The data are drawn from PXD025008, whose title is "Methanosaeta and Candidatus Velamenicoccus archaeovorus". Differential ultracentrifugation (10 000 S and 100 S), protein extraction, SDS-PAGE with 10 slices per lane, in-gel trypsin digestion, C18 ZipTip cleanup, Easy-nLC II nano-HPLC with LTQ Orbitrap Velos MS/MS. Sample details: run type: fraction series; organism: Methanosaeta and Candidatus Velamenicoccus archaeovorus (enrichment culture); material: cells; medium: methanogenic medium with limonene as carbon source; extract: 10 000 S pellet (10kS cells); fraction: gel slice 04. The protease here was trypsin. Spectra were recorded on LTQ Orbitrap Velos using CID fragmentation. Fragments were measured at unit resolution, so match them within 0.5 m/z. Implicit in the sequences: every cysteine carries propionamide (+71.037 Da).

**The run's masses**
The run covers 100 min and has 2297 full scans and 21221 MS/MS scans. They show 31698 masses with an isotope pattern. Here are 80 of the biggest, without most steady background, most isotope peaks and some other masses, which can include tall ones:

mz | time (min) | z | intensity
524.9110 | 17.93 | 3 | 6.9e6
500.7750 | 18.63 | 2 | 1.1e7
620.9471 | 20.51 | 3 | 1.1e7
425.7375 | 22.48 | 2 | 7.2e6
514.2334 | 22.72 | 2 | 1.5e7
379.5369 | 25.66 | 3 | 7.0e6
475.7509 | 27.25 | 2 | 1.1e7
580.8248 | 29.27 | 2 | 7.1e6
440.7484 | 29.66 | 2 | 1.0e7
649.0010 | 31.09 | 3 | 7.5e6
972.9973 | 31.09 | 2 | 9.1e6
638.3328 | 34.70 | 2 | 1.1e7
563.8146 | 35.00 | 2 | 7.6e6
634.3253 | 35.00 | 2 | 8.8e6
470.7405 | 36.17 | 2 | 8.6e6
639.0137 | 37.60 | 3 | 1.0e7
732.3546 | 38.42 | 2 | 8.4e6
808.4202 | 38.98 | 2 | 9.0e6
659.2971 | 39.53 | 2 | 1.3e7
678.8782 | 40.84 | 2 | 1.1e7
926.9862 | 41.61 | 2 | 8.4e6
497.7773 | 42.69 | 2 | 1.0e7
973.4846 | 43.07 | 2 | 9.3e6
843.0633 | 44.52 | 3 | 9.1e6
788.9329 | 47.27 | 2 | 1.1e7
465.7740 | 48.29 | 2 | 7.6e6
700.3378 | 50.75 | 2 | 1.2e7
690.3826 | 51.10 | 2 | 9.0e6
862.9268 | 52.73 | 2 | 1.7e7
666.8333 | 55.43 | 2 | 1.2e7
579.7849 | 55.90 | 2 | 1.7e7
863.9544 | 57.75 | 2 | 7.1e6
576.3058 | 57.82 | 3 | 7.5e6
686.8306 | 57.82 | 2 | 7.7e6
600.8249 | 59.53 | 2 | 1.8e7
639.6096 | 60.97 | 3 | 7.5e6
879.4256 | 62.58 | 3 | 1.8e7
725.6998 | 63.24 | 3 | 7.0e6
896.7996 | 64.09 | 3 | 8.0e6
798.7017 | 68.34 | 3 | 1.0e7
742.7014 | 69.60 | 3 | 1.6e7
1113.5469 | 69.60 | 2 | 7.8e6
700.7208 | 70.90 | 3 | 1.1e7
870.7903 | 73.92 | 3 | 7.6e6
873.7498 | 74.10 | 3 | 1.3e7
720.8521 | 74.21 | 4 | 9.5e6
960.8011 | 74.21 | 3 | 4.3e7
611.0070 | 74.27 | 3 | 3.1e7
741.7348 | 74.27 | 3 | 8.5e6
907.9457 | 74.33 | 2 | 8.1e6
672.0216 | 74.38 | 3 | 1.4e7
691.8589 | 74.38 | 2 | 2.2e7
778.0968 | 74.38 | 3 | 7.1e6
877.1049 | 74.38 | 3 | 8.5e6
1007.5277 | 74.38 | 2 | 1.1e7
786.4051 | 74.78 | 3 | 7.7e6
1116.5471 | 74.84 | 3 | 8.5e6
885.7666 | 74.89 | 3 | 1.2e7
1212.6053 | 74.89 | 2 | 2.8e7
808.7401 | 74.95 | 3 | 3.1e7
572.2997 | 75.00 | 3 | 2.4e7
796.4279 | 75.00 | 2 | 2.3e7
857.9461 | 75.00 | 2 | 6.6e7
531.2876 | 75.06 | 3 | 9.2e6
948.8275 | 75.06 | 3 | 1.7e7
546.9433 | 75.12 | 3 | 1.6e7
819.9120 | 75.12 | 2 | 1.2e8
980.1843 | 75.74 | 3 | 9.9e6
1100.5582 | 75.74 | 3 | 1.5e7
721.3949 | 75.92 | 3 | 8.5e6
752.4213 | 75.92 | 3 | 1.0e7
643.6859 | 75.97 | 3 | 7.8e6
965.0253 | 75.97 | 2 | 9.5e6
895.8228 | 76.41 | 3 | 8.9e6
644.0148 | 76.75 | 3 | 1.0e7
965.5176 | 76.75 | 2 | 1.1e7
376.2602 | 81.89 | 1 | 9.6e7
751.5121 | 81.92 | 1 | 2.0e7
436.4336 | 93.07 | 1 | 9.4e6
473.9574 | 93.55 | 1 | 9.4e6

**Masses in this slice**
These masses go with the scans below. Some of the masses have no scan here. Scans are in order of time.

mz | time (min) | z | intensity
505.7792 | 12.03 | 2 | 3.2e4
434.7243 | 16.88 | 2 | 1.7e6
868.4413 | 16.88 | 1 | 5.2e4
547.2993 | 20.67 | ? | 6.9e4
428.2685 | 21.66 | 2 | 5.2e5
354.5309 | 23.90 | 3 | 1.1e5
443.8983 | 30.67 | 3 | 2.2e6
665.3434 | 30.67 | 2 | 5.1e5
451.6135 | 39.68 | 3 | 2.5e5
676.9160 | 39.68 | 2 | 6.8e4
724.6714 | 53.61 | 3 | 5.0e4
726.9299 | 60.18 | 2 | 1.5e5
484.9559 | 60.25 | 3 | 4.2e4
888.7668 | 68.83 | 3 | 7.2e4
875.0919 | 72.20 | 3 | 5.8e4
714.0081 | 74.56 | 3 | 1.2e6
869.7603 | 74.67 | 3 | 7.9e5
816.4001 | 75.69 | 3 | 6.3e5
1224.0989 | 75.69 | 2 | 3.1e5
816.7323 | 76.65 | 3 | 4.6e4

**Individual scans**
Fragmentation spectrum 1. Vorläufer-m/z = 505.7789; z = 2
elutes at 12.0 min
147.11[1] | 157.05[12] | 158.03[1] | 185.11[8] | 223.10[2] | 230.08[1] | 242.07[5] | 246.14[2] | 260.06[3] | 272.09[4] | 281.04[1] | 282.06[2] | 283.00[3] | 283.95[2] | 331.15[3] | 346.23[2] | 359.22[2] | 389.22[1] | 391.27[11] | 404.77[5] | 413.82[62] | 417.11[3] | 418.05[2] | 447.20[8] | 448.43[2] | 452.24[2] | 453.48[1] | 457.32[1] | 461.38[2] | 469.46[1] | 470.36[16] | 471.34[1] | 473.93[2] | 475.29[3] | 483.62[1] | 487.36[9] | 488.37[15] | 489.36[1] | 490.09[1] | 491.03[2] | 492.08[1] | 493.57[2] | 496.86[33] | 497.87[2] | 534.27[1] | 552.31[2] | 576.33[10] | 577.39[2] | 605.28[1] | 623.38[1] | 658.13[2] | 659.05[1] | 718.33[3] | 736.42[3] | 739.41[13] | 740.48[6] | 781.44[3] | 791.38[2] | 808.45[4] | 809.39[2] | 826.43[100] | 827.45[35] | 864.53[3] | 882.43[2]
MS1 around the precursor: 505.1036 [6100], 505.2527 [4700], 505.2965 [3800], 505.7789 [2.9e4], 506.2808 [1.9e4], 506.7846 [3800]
Peak annotations: {"y7+": 826.43, "y7++": 413.82, "y7+ isotope": 827.45, "precursor-H2O++": 496.86, "y8++": 470.36, "y6+": 739.41, "a2+": 157.05, "y5+": 576.33, "y4+": 447.20, "b2+": 185.11, "y6+ isotope": 740.48, "y7-H2O+": 808.45, "b3+": 272.09, "b7-H2O+": 718.33, "b7+": 736.42, "b8+": 864.53, "y5+ isotope": 577.39}
Best match: AISYETAKK
Confidence: 99%

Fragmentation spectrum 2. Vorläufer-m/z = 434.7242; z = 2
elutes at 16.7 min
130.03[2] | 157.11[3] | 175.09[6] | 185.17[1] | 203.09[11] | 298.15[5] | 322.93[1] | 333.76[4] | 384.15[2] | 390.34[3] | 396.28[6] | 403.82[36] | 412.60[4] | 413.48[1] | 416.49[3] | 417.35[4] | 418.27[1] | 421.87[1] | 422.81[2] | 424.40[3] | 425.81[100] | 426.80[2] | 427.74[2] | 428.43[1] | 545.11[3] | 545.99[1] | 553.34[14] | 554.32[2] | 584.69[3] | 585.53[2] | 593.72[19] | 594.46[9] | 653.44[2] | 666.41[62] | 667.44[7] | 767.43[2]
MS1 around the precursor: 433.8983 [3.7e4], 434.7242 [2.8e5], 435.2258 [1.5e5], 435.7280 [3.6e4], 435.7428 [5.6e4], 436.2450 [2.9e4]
Peak annotations: {"precursor-H2O++": 425.81, "y5+": 666.41, "y4+": 553.34, "b2+": 203.09, "y5+ isotope": 667.44, "a2+": 175.09, "b3-H2O+": 298.15, "a4+": 417.35, "y5++": 333.76, "y3+": 424.40, "y4+ isotope": 554.32}
Best match: TTIENYK
Confidence: 98%

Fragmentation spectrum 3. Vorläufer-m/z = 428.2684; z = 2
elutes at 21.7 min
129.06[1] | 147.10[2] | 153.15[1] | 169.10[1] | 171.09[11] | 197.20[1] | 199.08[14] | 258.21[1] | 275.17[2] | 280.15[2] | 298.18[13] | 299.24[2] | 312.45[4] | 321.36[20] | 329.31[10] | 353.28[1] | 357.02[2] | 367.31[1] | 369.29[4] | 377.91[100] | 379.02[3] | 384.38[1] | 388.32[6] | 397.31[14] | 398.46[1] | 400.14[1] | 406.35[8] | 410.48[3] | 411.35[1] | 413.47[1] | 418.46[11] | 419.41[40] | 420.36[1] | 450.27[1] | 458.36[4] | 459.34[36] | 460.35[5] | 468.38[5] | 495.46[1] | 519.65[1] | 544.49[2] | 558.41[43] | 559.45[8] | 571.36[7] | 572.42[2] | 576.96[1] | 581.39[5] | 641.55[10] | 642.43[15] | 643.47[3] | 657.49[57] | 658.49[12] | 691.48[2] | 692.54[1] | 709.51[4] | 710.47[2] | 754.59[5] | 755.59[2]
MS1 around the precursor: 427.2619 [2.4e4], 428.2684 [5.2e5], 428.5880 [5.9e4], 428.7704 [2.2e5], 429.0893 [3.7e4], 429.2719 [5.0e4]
Peak annotations: {"y7++": 377.91, "y6+": 657.49, "y5+": 558.41, "precursor-H2O++": 419.41, "y4+": 459.34, "b4+": 397.31, "b2+": 199.08, "b3+": 298.18, "y6+ isotope": 658.49, "a2+": 171.09, "y6++": 329.31, "y5+ isotope": 559.45, "y3+": 388.32, "y7+": 754.59, "y4+ isotope": 460.35, "b5+": 468.38, "b6+": 581.39, "b7+": 709.51, "b7+ isotope": 710.47, "y1+": 147.10, "y2+": 275.17, "y7+ isotope": 755.59, "b4+ isotope": 398.46}
Best match: TPVVAIQK
Confidence: 99%

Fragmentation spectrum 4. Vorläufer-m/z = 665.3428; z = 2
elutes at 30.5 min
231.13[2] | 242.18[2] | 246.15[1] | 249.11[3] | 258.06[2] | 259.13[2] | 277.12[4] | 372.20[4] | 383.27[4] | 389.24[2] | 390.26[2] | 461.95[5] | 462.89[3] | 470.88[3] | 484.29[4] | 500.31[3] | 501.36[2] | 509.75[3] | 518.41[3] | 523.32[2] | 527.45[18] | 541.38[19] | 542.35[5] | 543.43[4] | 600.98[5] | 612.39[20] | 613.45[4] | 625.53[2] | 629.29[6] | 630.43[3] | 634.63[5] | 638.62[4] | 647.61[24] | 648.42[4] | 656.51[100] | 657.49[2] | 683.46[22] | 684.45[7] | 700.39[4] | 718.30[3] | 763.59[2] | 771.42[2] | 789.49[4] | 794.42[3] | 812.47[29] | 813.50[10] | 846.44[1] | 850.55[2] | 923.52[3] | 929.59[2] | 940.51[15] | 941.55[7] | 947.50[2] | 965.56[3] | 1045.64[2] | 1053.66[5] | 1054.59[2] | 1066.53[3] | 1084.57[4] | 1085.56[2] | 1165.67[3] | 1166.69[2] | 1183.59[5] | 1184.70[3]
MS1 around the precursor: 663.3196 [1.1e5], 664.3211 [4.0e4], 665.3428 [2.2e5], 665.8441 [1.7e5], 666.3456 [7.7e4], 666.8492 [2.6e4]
Peak annotations: {"precursor-H2O++": 656.51, "y8+": 812.47, "y7+": 683.46, "y6+": 612.39, "y5+": 541.38, "y10++": 527.45, "y9+": 940.51, "y8+ isotope": 813.50, "y7+ isotope": 684.45, "y9+ isotope": 941.55, "b5-H2O+": 629.29, "y10+": 1053.66, "b11+": 1183.59, "y5+ isotope": 542.35, "y11++": 600.98, "y3+": 383.27, "y6+ isotope": 613.45, "y4+": 484.29, "b6-H2O+": 700.39, "b7+": 789.49, "b10+": 1084.57, "b2+": 277.12, "b3-H2O+": 372.20, "y9-NH3+": 923.52, "b11-H2O+": 1165.67, "a2+": 249.11, "b4-H2O+": 500.31, "y9++": 470.88, "b11+ isotope": 1184.70, "b6+": 718.30, "y8-H2O+": 794.42, "b10-H2O+": 1066.53, "b7-H2O+": 771.42, "y10+ isotope": 1054.59, "y5-H2O+": 523.32, "b9+": 947.50, "b10+ isotope": 1085.56, "b8+": 846.44}
Best match: EFLQEAAGTHVK
Confidence: 99%

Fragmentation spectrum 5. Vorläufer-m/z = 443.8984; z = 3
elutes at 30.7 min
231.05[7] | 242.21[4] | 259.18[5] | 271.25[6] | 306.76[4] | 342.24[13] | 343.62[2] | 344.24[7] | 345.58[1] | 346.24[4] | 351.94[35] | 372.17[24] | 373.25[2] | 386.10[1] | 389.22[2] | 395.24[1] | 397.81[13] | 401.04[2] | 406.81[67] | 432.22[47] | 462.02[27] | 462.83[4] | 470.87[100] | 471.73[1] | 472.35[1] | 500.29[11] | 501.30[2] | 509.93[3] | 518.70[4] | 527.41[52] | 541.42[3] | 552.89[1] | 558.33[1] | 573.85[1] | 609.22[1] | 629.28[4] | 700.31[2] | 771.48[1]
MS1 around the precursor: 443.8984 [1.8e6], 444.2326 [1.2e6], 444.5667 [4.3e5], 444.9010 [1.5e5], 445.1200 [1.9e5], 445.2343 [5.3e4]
Same neutral mass as scan 4, in a different charge state and at about the same time. The peaks in common include that scan's y5+, y9++ and y10++.
Peak annotations: {"y9++": 470.87, "y8++": 406.81, "y10++": 527.41, "y10+++": 351.94, "y9-H2O++": 462.02, "b3-H2O+": 372.17, "y7++": 342.24, "y8-H2O++": 397.81, "b4-H2O+": 500.29, "y5++": 271.25, "b2-H2O+": 259.18, "b5-H2O+": 629.28, "y6++": 306.76, "y5+": 541.42, "b3-H2O+ isotope": 373.25, "b6-H2O+": 700.31, "y11+++": 401.04, "b4-H2O+ isotope": 501.30}
Best match: EFLQEAAGTHVK
Confidence: 99%

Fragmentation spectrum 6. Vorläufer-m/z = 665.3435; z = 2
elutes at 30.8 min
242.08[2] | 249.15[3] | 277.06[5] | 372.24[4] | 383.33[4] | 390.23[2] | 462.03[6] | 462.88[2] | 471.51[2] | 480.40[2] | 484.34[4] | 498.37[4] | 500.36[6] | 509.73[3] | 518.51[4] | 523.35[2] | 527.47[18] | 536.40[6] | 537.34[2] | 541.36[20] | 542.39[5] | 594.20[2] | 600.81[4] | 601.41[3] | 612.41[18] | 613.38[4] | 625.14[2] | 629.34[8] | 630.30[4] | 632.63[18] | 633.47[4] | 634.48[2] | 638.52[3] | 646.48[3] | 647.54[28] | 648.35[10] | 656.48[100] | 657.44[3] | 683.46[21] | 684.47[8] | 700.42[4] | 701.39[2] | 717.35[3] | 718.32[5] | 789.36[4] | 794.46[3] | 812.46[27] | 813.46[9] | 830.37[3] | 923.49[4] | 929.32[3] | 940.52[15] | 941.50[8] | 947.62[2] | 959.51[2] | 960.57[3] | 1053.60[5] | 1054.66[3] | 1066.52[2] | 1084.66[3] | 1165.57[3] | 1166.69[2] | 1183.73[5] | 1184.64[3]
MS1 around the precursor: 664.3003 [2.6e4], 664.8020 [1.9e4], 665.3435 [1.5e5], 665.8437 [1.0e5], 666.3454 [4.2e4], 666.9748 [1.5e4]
Same precursor as scan 4 and at about the same time. The peaks in common include that scan's y5+, y6+, y7+, y8+, y9+, y10+, y10++ and y11++.
Peak annotations: {"precursor-H2O++": 656.48, "y8+": 812.46, "y7+": 683.46, "y5+": 541.36, "y6+": 612.41, "y10++": 527.47, "y9+": 940.52, "y8+ isotope": 813.46, "b5-H2O+": 629.34, "y9+ isotope": 941.50, "y7+ isotope": 684.47, "b4-H2O+": 500.36, "y10+": 1053.60, "y5+ isotope": 542.39, "b6+": 718.32, "b2+": 277.06, "b3-H2O+": 372.24, "y6+ isotope": 613.38, "b7+": 789.36, "b6-H2O+": 700.42, "y3+": 383.33, "y9-NH3+": 923.49, "y11++": 600.81, "y4+": 484.34, "y10+ isotope": 1054.66, "b10+": 1084.66, "b11-H2O+": 1165.57, "y8-H2O+": 794.46, "a2+": 249.15, "b9+": 947.62, "y5-H2O+": 523.35, "b10-H2O+": 1066.52, "b3+": 390.23}
Best match: EFLQEAAGTHVK
Confidence: 99%

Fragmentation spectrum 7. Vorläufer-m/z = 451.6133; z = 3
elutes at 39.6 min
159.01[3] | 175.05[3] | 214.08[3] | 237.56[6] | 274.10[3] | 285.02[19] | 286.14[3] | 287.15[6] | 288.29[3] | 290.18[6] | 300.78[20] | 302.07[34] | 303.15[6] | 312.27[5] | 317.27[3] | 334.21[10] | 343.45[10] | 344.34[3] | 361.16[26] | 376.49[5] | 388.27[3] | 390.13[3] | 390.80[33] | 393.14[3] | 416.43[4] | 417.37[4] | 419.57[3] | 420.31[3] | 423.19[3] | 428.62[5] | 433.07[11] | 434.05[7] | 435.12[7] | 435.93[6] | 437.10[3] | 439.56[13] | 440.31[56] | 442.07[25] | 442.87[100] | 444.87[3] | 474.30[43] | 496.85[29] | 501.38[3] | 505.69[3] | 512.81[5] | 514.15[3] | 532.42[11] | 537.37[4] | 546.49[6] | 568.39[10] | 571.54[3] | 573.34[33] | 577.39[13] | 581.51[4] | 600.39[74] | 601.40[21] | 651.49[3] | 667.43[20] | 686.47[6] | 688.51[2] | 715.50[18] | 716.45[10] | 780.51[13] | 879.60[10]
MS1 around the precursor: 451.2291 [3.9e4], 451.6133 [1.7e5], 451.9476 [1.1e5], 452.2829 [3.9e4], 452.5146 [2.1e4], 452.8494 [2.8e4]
Peak annotations: {"b4+ or b8++": 440.31, "y4+": 474.30, "y5+": 573.34, "b7++": 390.80, "b9++ or y9-H2O++": 496.85, "y3+": 361.16, "b6+": 667.43, "b5++": 285.02, "b7+": 780.51, "b10++": 532.42, "b6++": 334.21, "b5+": 568.39, "b8+": 879.60, "y5++": 287.15, "y2+": 290.18, "y6+": 686.47, "y1+": 175.05}
Best match: KLTPQVLVIADR
Confidence: 99%

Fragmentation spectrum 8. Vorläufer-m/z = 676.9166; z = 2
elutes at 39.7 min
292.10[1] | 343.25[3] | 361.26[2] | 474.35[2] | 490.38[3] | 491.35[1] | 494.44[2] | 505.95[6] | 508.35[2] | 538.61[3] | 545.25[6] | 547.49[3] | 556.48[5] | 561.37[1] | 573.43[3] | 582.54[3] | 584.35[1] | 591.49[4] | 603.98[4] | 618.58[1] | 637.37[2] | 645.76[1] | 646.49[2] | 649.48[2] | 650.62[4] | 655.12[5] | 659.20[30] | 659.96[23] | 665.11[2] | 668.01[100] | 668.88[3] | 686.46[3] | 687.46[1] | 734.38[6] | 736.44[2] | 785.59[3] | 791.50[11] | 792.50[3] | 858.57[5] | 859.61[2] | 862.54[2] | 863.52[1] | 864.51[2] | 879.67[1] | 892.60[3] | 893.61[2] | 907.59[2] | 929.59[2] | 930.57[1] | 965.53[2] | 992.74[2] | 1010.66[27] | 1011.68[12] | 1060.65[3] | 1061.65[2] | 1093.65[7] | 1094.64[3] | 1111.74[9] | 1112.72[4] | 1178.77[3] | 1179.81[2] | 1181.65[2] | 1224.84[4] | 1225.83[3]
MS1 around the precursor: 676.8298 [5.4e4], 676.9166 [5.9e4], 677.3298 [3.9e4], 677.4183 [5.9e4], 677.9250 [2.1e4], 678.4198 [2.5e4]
The same neutral mass as scan 7, at another charge and at about the same time. Shared peaks include scan 7's b8+, y3+, y4+, y5+ and y6+.
Peak annotations: {"precursor-H2O++": 668.01, "y9+": 1010.66, "y9+ isotope": 1011.68, "y10+": 1111.74, "y10-H2O+": 1093.65, "y9++": 505.95, "y11+": 1224.84, "y10+ isotope": 1112.72, "y11-H2O++": 603.98, "y6+": 686.46, "y5+": 573.43, "b11+": 1178.77, "y11+ isotope": 1225.83, "y7+": 785.59, "y4+": 474.35, "b8-NH3+": 862.54, "y3+": 361.26, "b11+ isotope": 1179.81, "b8+": 879.67, "y6+ isotope": 687.46, "b8-NH3+ isotope": 863.52}
Best match: KLTPQVLVIADR
Confidence: 99%

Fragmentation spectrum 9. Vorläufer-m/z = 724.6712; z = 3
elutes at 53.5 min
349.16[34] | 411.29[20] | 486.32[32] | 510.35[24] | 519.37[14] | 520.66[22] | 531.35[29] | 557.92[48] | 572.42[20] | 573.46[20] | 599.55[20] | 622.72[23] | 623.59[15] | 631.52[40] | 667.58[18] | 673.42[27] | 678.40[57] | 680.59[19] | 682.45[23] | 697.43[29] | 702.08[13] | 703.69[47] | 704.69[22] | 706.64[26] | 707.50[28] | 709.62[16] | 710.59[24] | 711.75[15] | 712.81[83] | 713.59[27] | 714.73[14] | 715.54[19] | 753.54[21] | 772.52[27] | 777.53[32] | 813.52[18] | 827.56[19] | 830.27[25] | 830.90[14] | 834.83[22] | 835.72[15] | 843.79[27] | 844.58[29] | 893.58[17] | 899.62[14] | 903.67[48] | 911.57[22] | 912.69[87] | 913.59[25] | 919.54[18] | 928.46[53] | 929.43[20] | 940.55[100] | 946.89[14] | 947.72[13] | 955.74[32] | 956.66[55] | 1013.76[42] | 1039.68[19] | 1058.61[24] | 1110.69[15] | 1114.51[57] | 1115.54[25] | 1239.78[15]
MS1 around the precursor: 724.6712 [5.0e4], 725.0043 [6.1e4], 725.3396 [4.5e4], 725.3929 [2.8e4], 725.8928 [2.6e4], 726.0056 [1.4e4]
Peak annotations: {"b16++": 912.69, "y9+": 1114.51, "y8+": 928.46, "b16-H2O++": 903.67, "y9++": 557.92, "b18++": 1013.76, "y10++": 631.52, "y3+": 349.16, "b17++": 955.74, "b4+": 486.32, "y15++": 843.79, "y9+ isotope": 1115.54, "b10+": 1058.61, "y12++": 710.59, "b6+": 682.45, "b9+": 911.57, "b7+": 753.54, "y8+ isotope": 929.43, "b14++": 827.56, "b12++": 680.59, "y7+": 813.52, "y16++ or b9-H2O+": 893.58, "y5+": 519.37}
Best match: KEEVPVAGTFWDM[Oxidation]M[Oxidation]GLSDK
Confidence: 99%

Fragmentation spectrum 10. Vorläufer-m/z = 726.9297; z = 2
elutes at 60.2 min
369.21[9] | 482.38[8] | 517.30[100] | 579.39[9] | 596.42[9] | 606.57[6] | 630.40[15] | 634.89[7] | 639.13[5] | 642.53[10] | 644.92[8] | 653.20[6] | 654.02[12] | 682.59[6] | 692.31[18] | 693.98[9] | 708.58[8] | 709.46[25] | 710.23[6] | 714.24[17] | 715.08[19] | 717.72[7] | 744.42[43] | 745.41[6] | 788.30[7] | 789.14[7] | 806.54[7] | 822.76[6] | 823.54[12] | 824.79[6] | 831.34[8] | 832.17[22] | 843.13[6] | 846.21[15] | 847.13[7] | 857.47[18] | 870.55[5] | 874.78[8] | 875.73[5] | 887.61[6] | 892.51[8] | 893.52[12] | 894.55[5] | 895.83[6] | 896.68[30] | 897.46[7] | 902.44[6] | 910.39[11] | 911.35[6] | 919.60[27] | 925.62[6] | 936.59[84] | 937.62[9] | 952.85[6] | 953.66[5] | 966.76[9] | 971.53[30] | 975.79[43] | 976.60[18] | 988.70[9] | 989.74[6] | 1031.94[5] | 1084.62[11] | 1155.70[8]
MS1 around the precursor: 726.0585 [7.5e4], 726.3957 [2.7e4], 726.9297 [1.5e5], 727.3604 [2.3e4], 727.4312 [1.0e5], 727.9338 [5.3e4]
Peak annotations: {"y5+": 517.30, "b9+": 936.59, "y7+": 744.42, "y9+": 971.53, "b9-NH3+": 919.60, "b7+": 709.46, "y8+": 857.47, "y6+": 630.40, "b8+": 823.54, "y10+": 1084.62, "b6+": 596.42, "b9+ isotope": 937.62, "b6-NH3+": 579.39, "b4+": 369.21, "b5+": 482.38, "y11+": 1155.70, "b8-NH3+": 806.54, "y12++": 634.89, "y7+ isotope": 745.41}
Best match: ALIALNINIPSGTR
Confidence: 99%

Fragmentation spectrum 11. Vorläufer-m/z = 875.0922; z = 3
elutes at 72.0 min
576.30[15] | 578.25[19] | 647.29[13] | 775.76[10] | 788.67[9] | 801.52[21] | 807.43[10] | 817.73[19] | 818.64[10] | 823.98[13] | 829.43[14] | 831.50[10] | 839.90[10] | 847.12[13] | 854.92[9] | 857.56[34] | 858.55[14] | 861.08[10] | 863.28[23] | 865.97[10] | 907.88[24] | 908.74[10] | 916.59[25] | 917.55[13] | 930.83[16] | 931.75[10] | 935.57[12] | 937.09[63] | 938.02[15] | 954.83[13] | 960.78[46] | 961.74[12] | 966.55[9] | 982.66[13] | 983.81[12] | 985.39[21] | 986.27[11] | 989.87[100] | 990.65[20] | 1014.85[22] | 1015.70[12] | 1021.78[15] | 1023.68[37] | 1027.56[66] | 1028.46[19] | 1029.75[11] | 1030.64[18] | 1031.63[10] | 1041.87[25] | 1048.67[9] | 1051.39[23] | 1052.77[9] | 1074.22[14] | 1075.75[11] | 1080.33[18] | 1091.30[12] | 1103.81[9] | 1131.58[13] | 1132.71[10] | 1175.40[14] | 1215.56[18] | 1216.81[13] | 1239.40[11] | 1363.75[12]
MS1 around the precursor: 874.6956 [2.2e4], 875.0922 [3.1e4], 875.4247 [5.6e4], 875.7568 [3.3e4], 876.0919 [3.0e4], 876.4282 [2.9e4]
Peak annotations: {"b17++": 960.78, "y19++": 1023.68, "y9+": 916.59, "y8+": 801.52, "b5+": 578.25, "y20++": 1080.33, "y10+": 1030.64, "y6+": 576.30, "b21++": 1175.40, "y11+": 1131.58, "b12+": 1363.75, "b23++": 1239.40, "y11+ isotope": 1132.71, "y10+ isotope": 1031.63}
Best match: STEM[Oxidation]IPIESVFIETNDPQGPFGAK
Confidence: 90%

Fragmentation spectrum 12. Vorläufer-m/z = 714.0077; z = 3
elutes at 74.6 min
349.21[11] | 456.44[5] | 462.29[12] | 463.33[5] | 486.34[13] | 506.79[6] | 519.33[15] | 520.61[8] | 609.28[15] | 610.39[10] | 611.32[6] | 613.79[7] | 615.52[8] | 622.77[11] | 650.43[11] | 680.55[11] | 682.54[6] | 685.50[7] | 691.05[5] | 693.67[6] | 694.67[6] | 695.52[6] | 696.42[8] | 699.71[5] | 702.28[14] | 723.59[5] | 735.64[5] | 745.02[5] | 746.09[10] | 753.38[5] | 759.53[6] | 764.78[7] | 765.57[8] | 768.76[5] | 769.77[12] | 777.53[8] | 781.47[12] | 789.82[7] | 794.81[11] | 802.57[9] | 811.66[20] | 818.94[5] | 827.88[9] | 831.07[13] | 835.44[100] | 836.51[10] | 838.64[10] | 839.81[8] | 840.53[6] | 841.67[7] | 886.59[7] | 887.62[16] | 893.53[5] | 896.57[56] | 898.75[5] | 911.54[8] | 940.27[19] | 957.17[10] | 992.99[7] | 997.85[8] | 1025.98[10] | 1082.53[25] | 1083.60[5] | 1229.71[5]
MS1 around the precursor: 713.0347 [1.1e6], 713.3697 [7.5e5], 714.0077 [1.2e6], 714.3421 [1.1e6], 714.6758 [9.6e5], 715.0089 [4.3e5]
Compared with scan 9, this peptide measures about 31.99 Da lighter. Shared peaks include that scan's b4+, b6+, b7+, b9+, b12++, y3+ and y5+. Shifted by that mass, divided by the ion's charge: that scan's b14++ to 811.66, y7+ to 781.47, y9+ to 1082.53, y10++ to 615.52, y15++ to 827.88.
Peak annotations: {"b16++ or y8+": 896.57, "y9+": 1082.53, "b14++": 811.66, "b17++": 940.27, "b16-H2O++": 887.62, "y5+": 519.33, "b4+": 486.34, "b15-H2O++": 831.07, "y4+": 462.29, "y7+": 781.47, "y6+": 650.43, "b11++": 622.77, "y3+": 349.21, "b12++": 680.55, "b13++": 746.09, "b14-H2O++": 802.57, "y15++": 827.88, "b18++ or y18-H2O++": 997.85, "y10++": 615.52, "b9+": 911.54, "y12-H2O++": 685.50, "b6+": 682.54, "b7+": 753.38, "y10+": 1229.71, "y9+ isotope": 1083.60, "b9++": 456.44, "y4+ isotope": 463.33, "y15-H2O++": 818.94, "b9-H2O+": 893.53}
Best match: KEEVPVAGTFWDMMGLSDK
Confidence: 99%

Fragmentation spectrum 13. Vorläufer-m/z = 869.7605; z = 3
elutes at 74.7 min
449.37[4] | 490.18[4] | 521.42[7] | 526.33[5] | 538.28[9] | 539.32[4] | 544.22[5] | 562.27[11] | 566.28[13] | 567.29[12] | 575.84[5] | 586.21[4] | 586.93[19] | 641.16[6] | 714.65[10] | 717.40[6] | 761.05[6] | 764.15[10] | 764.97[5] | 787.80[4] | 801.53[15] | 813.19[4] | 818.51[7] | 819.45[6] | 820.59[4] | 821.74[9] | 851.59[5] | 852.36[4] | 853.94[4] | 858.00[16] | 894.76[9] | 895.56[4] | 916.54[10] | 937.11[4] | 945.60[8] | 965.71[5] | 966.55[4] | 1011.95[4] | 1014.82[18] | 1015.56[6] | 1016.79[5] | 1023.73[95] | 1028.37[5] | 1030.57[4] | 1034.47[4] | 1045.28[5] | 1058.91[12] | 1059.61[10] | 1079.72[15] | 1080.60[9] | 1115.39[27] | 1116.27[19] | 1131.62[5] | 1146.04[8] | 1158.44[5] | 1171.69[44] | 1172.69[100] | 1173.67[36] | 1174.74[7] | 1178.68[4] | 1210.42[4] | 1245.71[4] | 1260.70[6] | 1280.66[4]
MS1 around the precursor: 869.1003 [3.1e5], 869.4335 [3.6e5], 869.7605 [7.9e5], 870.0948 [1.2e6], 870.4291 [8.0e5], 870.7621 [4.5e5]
Relative to scan 11, this peptide measures about 16.00 Da lighter. Recurring here: scan 11's y8+, y9+, y10+, y11+ and y19++. Moved by the same mass: scan 11's b5+ to 562.27.
Peak annotations: {"y19++": 1023.73, "y19-H2O++": 1014.82, "y8+": 801.53, "y11++": 566.28, "b5+": 562.27, "a10+": 1059.61, "y9+": 916.54, "y14++": 761.05, "y11+": 1131.62, "y10+": 1030.57, "b4+": 449.37}
Best match: STEMIPIESVFIETNDPQGPFGAK
Confidence: 99%

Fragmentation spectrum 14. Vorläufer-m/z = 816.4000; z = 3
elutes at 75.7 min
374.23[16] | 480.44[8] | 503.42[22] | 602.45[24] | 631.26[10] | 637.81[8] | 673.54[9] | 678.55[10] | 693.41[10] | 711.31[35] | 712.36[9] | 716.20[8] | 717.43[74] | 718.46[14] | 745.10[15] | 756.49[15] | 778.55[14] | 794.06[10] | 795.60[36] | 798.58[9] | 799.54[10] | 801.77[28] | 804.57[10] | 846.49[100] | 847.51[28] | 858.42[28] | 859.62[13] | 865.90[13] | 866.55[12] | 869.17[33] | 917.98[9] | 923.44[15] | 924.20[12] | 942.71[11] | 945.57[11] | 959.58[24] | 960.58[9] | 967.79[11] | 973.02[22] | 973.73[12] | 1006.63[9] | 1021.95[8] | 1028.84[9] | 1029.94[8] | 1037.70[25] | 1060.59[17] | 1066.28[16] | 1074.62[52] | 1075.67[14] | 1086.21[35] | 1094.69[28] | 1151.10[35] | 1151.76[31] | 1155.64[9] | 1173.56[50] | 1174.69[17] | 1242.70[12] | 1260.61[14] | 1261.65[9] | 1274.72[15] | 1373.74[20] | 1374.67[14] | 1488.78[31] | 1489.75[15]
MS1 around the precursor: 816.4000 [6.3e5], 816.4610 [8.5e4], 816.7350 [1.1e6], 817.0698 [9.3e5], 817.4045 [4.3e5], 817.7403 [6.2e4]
Peak annotations: {"y8+": 846.49, "y7+": 717.43, "y10+": 1074.62, "b10+": 1173.56, "y15++": 795.60, "b21++": 1151.10, "y20++": 1086.21, "b6+": 711.31, "y16++": 869.17, "b13+": 1488.78, "b7+": 858.42, "y8+ isotope": 847.51, "b14++": 801.77, "b20++": 1094.69, "b18++": 1037.70, "y9+": 959.58, "y6+": 602.45, "y5+": 503.42, "b17++": 973.02, "b12+": 1373.74, "b9+": 1060.59, "b10+ isotope": 1174.69, "b19++": 1066.28, "y4+": 374.23, "y12+": 1274.72, "b13++": 745.10, "b16++": 923.44, "b13+ isotope": 1489.75, "y7+ isotope": 718.46, "b11+": 1260.61, "y10+ isotope": 1075.67, "b12+ isotope": 1374.67, "b15++": 865.90, "b8+": 945.57, "y17++": 942.71, "b6-H2O+": 693.41, "b12-H2O++": 678.55, "y9+ isotope": 960.58, "b6+ isotope": 712.36, "b10-H2O+": 1155.64, "b11+ isotope": 1261.65, "y12++": 637.81, "y9++": 480.44}
Best match: LYETGFFSDISLDLEDVEGGLK
Confidence: 99%

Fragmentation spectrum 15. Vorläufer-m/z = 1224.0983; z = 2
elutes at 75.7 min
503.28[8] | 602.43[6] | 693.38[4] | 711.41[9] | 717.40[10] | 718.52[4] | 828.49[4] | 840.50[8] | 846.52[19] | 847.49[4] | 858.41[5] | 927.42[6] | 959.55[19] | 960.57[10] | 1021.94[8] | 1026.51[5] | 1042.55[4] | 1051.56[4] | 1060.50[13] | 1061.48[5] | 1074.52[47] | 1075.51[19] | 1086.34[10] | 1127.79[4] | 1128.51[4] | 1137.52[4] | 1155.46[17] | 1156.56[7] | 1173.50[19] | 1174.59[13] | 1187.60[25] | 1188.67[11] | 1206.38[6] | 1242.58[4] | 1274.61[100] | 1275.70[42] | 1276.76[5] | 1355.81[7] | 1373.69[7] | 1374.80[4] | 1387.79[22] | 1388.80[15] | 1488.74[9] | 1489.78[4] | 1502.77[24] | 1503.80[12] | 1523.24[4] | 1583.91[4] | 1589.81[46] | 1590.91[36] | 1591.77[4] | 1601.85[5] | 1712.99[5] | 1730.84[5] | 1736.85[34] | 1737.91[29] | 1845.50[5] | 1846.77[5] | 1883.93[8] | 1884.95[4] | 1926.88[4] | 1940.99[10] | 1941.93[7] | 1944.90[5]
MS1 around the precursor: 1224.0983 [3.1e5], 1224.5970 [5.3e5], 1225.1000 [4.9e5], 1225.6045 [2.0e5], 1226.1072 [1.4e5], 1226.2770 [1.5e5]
Same neutral mass as scan 14, in a different charge state and at about the same time. The peaks in common include that scan's y5+, y6+, y7+, y8+, y9+, y10+, y12+ and y20++.
Peak annotations: {"y12+": 1274.61, "y10+": 1074.52, "y15+": 1589.81, "y12+ isotope": 1275.70, "y15+ isotope": 1590.91, "y16+": 1736.85, "y16+ isotope": 1737.91, "y11+": 1187.60, "y14+": 1502.77, "y13+": 1387.79, "b10+": 1173.50, "y9+": 959.55, "y10+ isotope": 1075.51, "y8+": 846.52, "b10-H2O+": 1155.46, "y13+ isotope": 1388.80, "b10+ isotope": 1174.59, "b9+": 1060.50, "y14+ isotope": 1503.80, "y11+ isotope": 1188.67, "y7+": 717.40, "y18+": 1940.99, "y9+ isotope": 960.57, "y20++": 1086.34, "b6+": 711.41, "b13+": 1488.74, "y19++": 1021.94, "y5+": 503.28, "b7-H2O+": 840.50, "y17+": 1883.93, "y18+ isotope": 1941.93, "b12-H2O+": 1355.81, "b12+": 1373.69, "y6+": 602.43, "b8-H2O+": 927.42, "b9+ isotope": 1061.48, "b14+": 1601.85, "b15+": 1730.84, "b17+": 1944.90, "b7+": 858.41, "b9-H2O+": 1042.55, "b13+ isotope": 1489.78, "b11-H2O+": 1242.58, "b14-H2O+": 1583.91, "y8+ isotope": 847.49, "y17+ isotope": 1884.95, "b6-H2O+": 693.38, "b12+ isotope": 1374.80, "y7+ isotope": 718.52, "y8-H2O+": 828.49, "b17-H2O+": 1926.88}
Best match: LYETGFFSDISLDLEDVEGGLK
Confidence: 99%

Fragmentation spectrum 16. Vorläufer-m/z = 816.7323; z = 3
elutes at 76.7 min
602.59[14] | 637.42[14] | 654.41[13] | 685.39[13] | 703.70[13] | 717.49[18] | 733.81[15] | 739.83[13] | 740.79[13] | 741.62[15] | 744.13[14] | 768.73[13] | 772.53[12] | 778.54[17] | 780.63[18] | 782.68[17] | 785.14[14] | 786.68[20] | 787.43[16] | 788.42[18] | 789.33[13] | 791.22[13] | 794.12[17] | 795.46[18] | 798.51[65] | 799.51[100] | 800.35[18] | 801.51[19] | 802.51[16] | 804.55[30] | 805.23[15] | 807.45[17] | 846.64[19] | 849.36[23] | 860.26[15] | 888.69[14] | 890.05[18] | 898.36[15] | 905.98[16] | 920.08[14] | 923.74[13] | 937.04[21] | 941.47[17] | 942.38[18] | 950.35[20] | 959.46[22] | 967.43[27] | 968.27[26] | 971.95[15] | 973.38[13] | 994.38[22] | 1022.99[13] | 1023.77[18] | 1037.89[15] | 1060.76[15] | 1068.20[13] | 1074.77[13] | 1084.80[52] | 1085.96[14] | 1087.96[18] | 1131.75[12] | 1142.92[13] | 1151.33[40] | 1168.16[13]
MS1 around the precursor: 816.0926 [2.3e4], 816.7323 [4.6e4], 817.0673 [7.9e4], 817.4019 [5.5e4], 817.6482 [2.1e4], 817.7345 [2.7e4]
Peak annotations: {"b21++": 1151.33, "y9+": 959.46, "y8+": 846.64, "b14++": 801.51, "y7+": 717.49, "y15++": 795.46, "y6+": 602.59, "y10+": 1074.77, "b16++": 923.74}
Best match: LYETGFFSDISLDLEDVEGGLK picked at isotope +1
Confidence: 80%
Lower-ranked matches: something unlisted 20%

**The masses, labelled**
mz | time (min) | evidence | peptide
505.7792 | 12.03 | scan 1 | AISYETAKK
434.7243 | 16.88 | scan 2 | TTIENYK
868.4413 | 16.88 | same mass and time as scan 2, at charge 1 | TTIENYK
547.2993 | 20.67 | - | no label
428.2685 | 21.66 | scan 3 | TPVVAIQK
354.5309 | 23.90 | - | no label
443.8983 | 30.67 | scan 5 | EFLQEAAGTHVK
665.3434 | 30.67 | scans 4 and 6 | EFLQEAAGTHVK
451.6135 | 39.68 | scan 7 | KLTPQVLVIADR
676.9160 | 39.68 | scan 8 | KLTPQVLVIADR
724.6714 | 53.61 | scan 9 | KEEVPVAGTFWDM[Oxidation]M[Oxidation]GLSDK
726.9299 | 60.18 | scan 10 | ALIALNINIPSGTR
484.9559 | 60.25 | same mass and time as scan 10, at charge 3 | ALIALNINIPSGTR
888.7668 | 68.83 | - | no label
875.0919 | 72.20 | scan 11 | STEM[Oxidation]IPIESVFIETNDPQGPFGAK
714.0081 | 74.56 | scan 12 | KEEVPVAGTFWDMMGLSDK
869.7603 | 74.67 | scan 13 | STEMIPIESVFIETNDPQGPFGAK
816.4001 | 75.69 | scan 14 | LYETGFFSDISLDLEDVEGGLK
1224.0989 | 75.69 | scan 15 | LYETGFFSDISLDLEDVEGGLK
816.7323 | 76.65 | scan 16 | LYETGFFSDISLDLEDVEGGLK picked at isotope +1 (uncertain)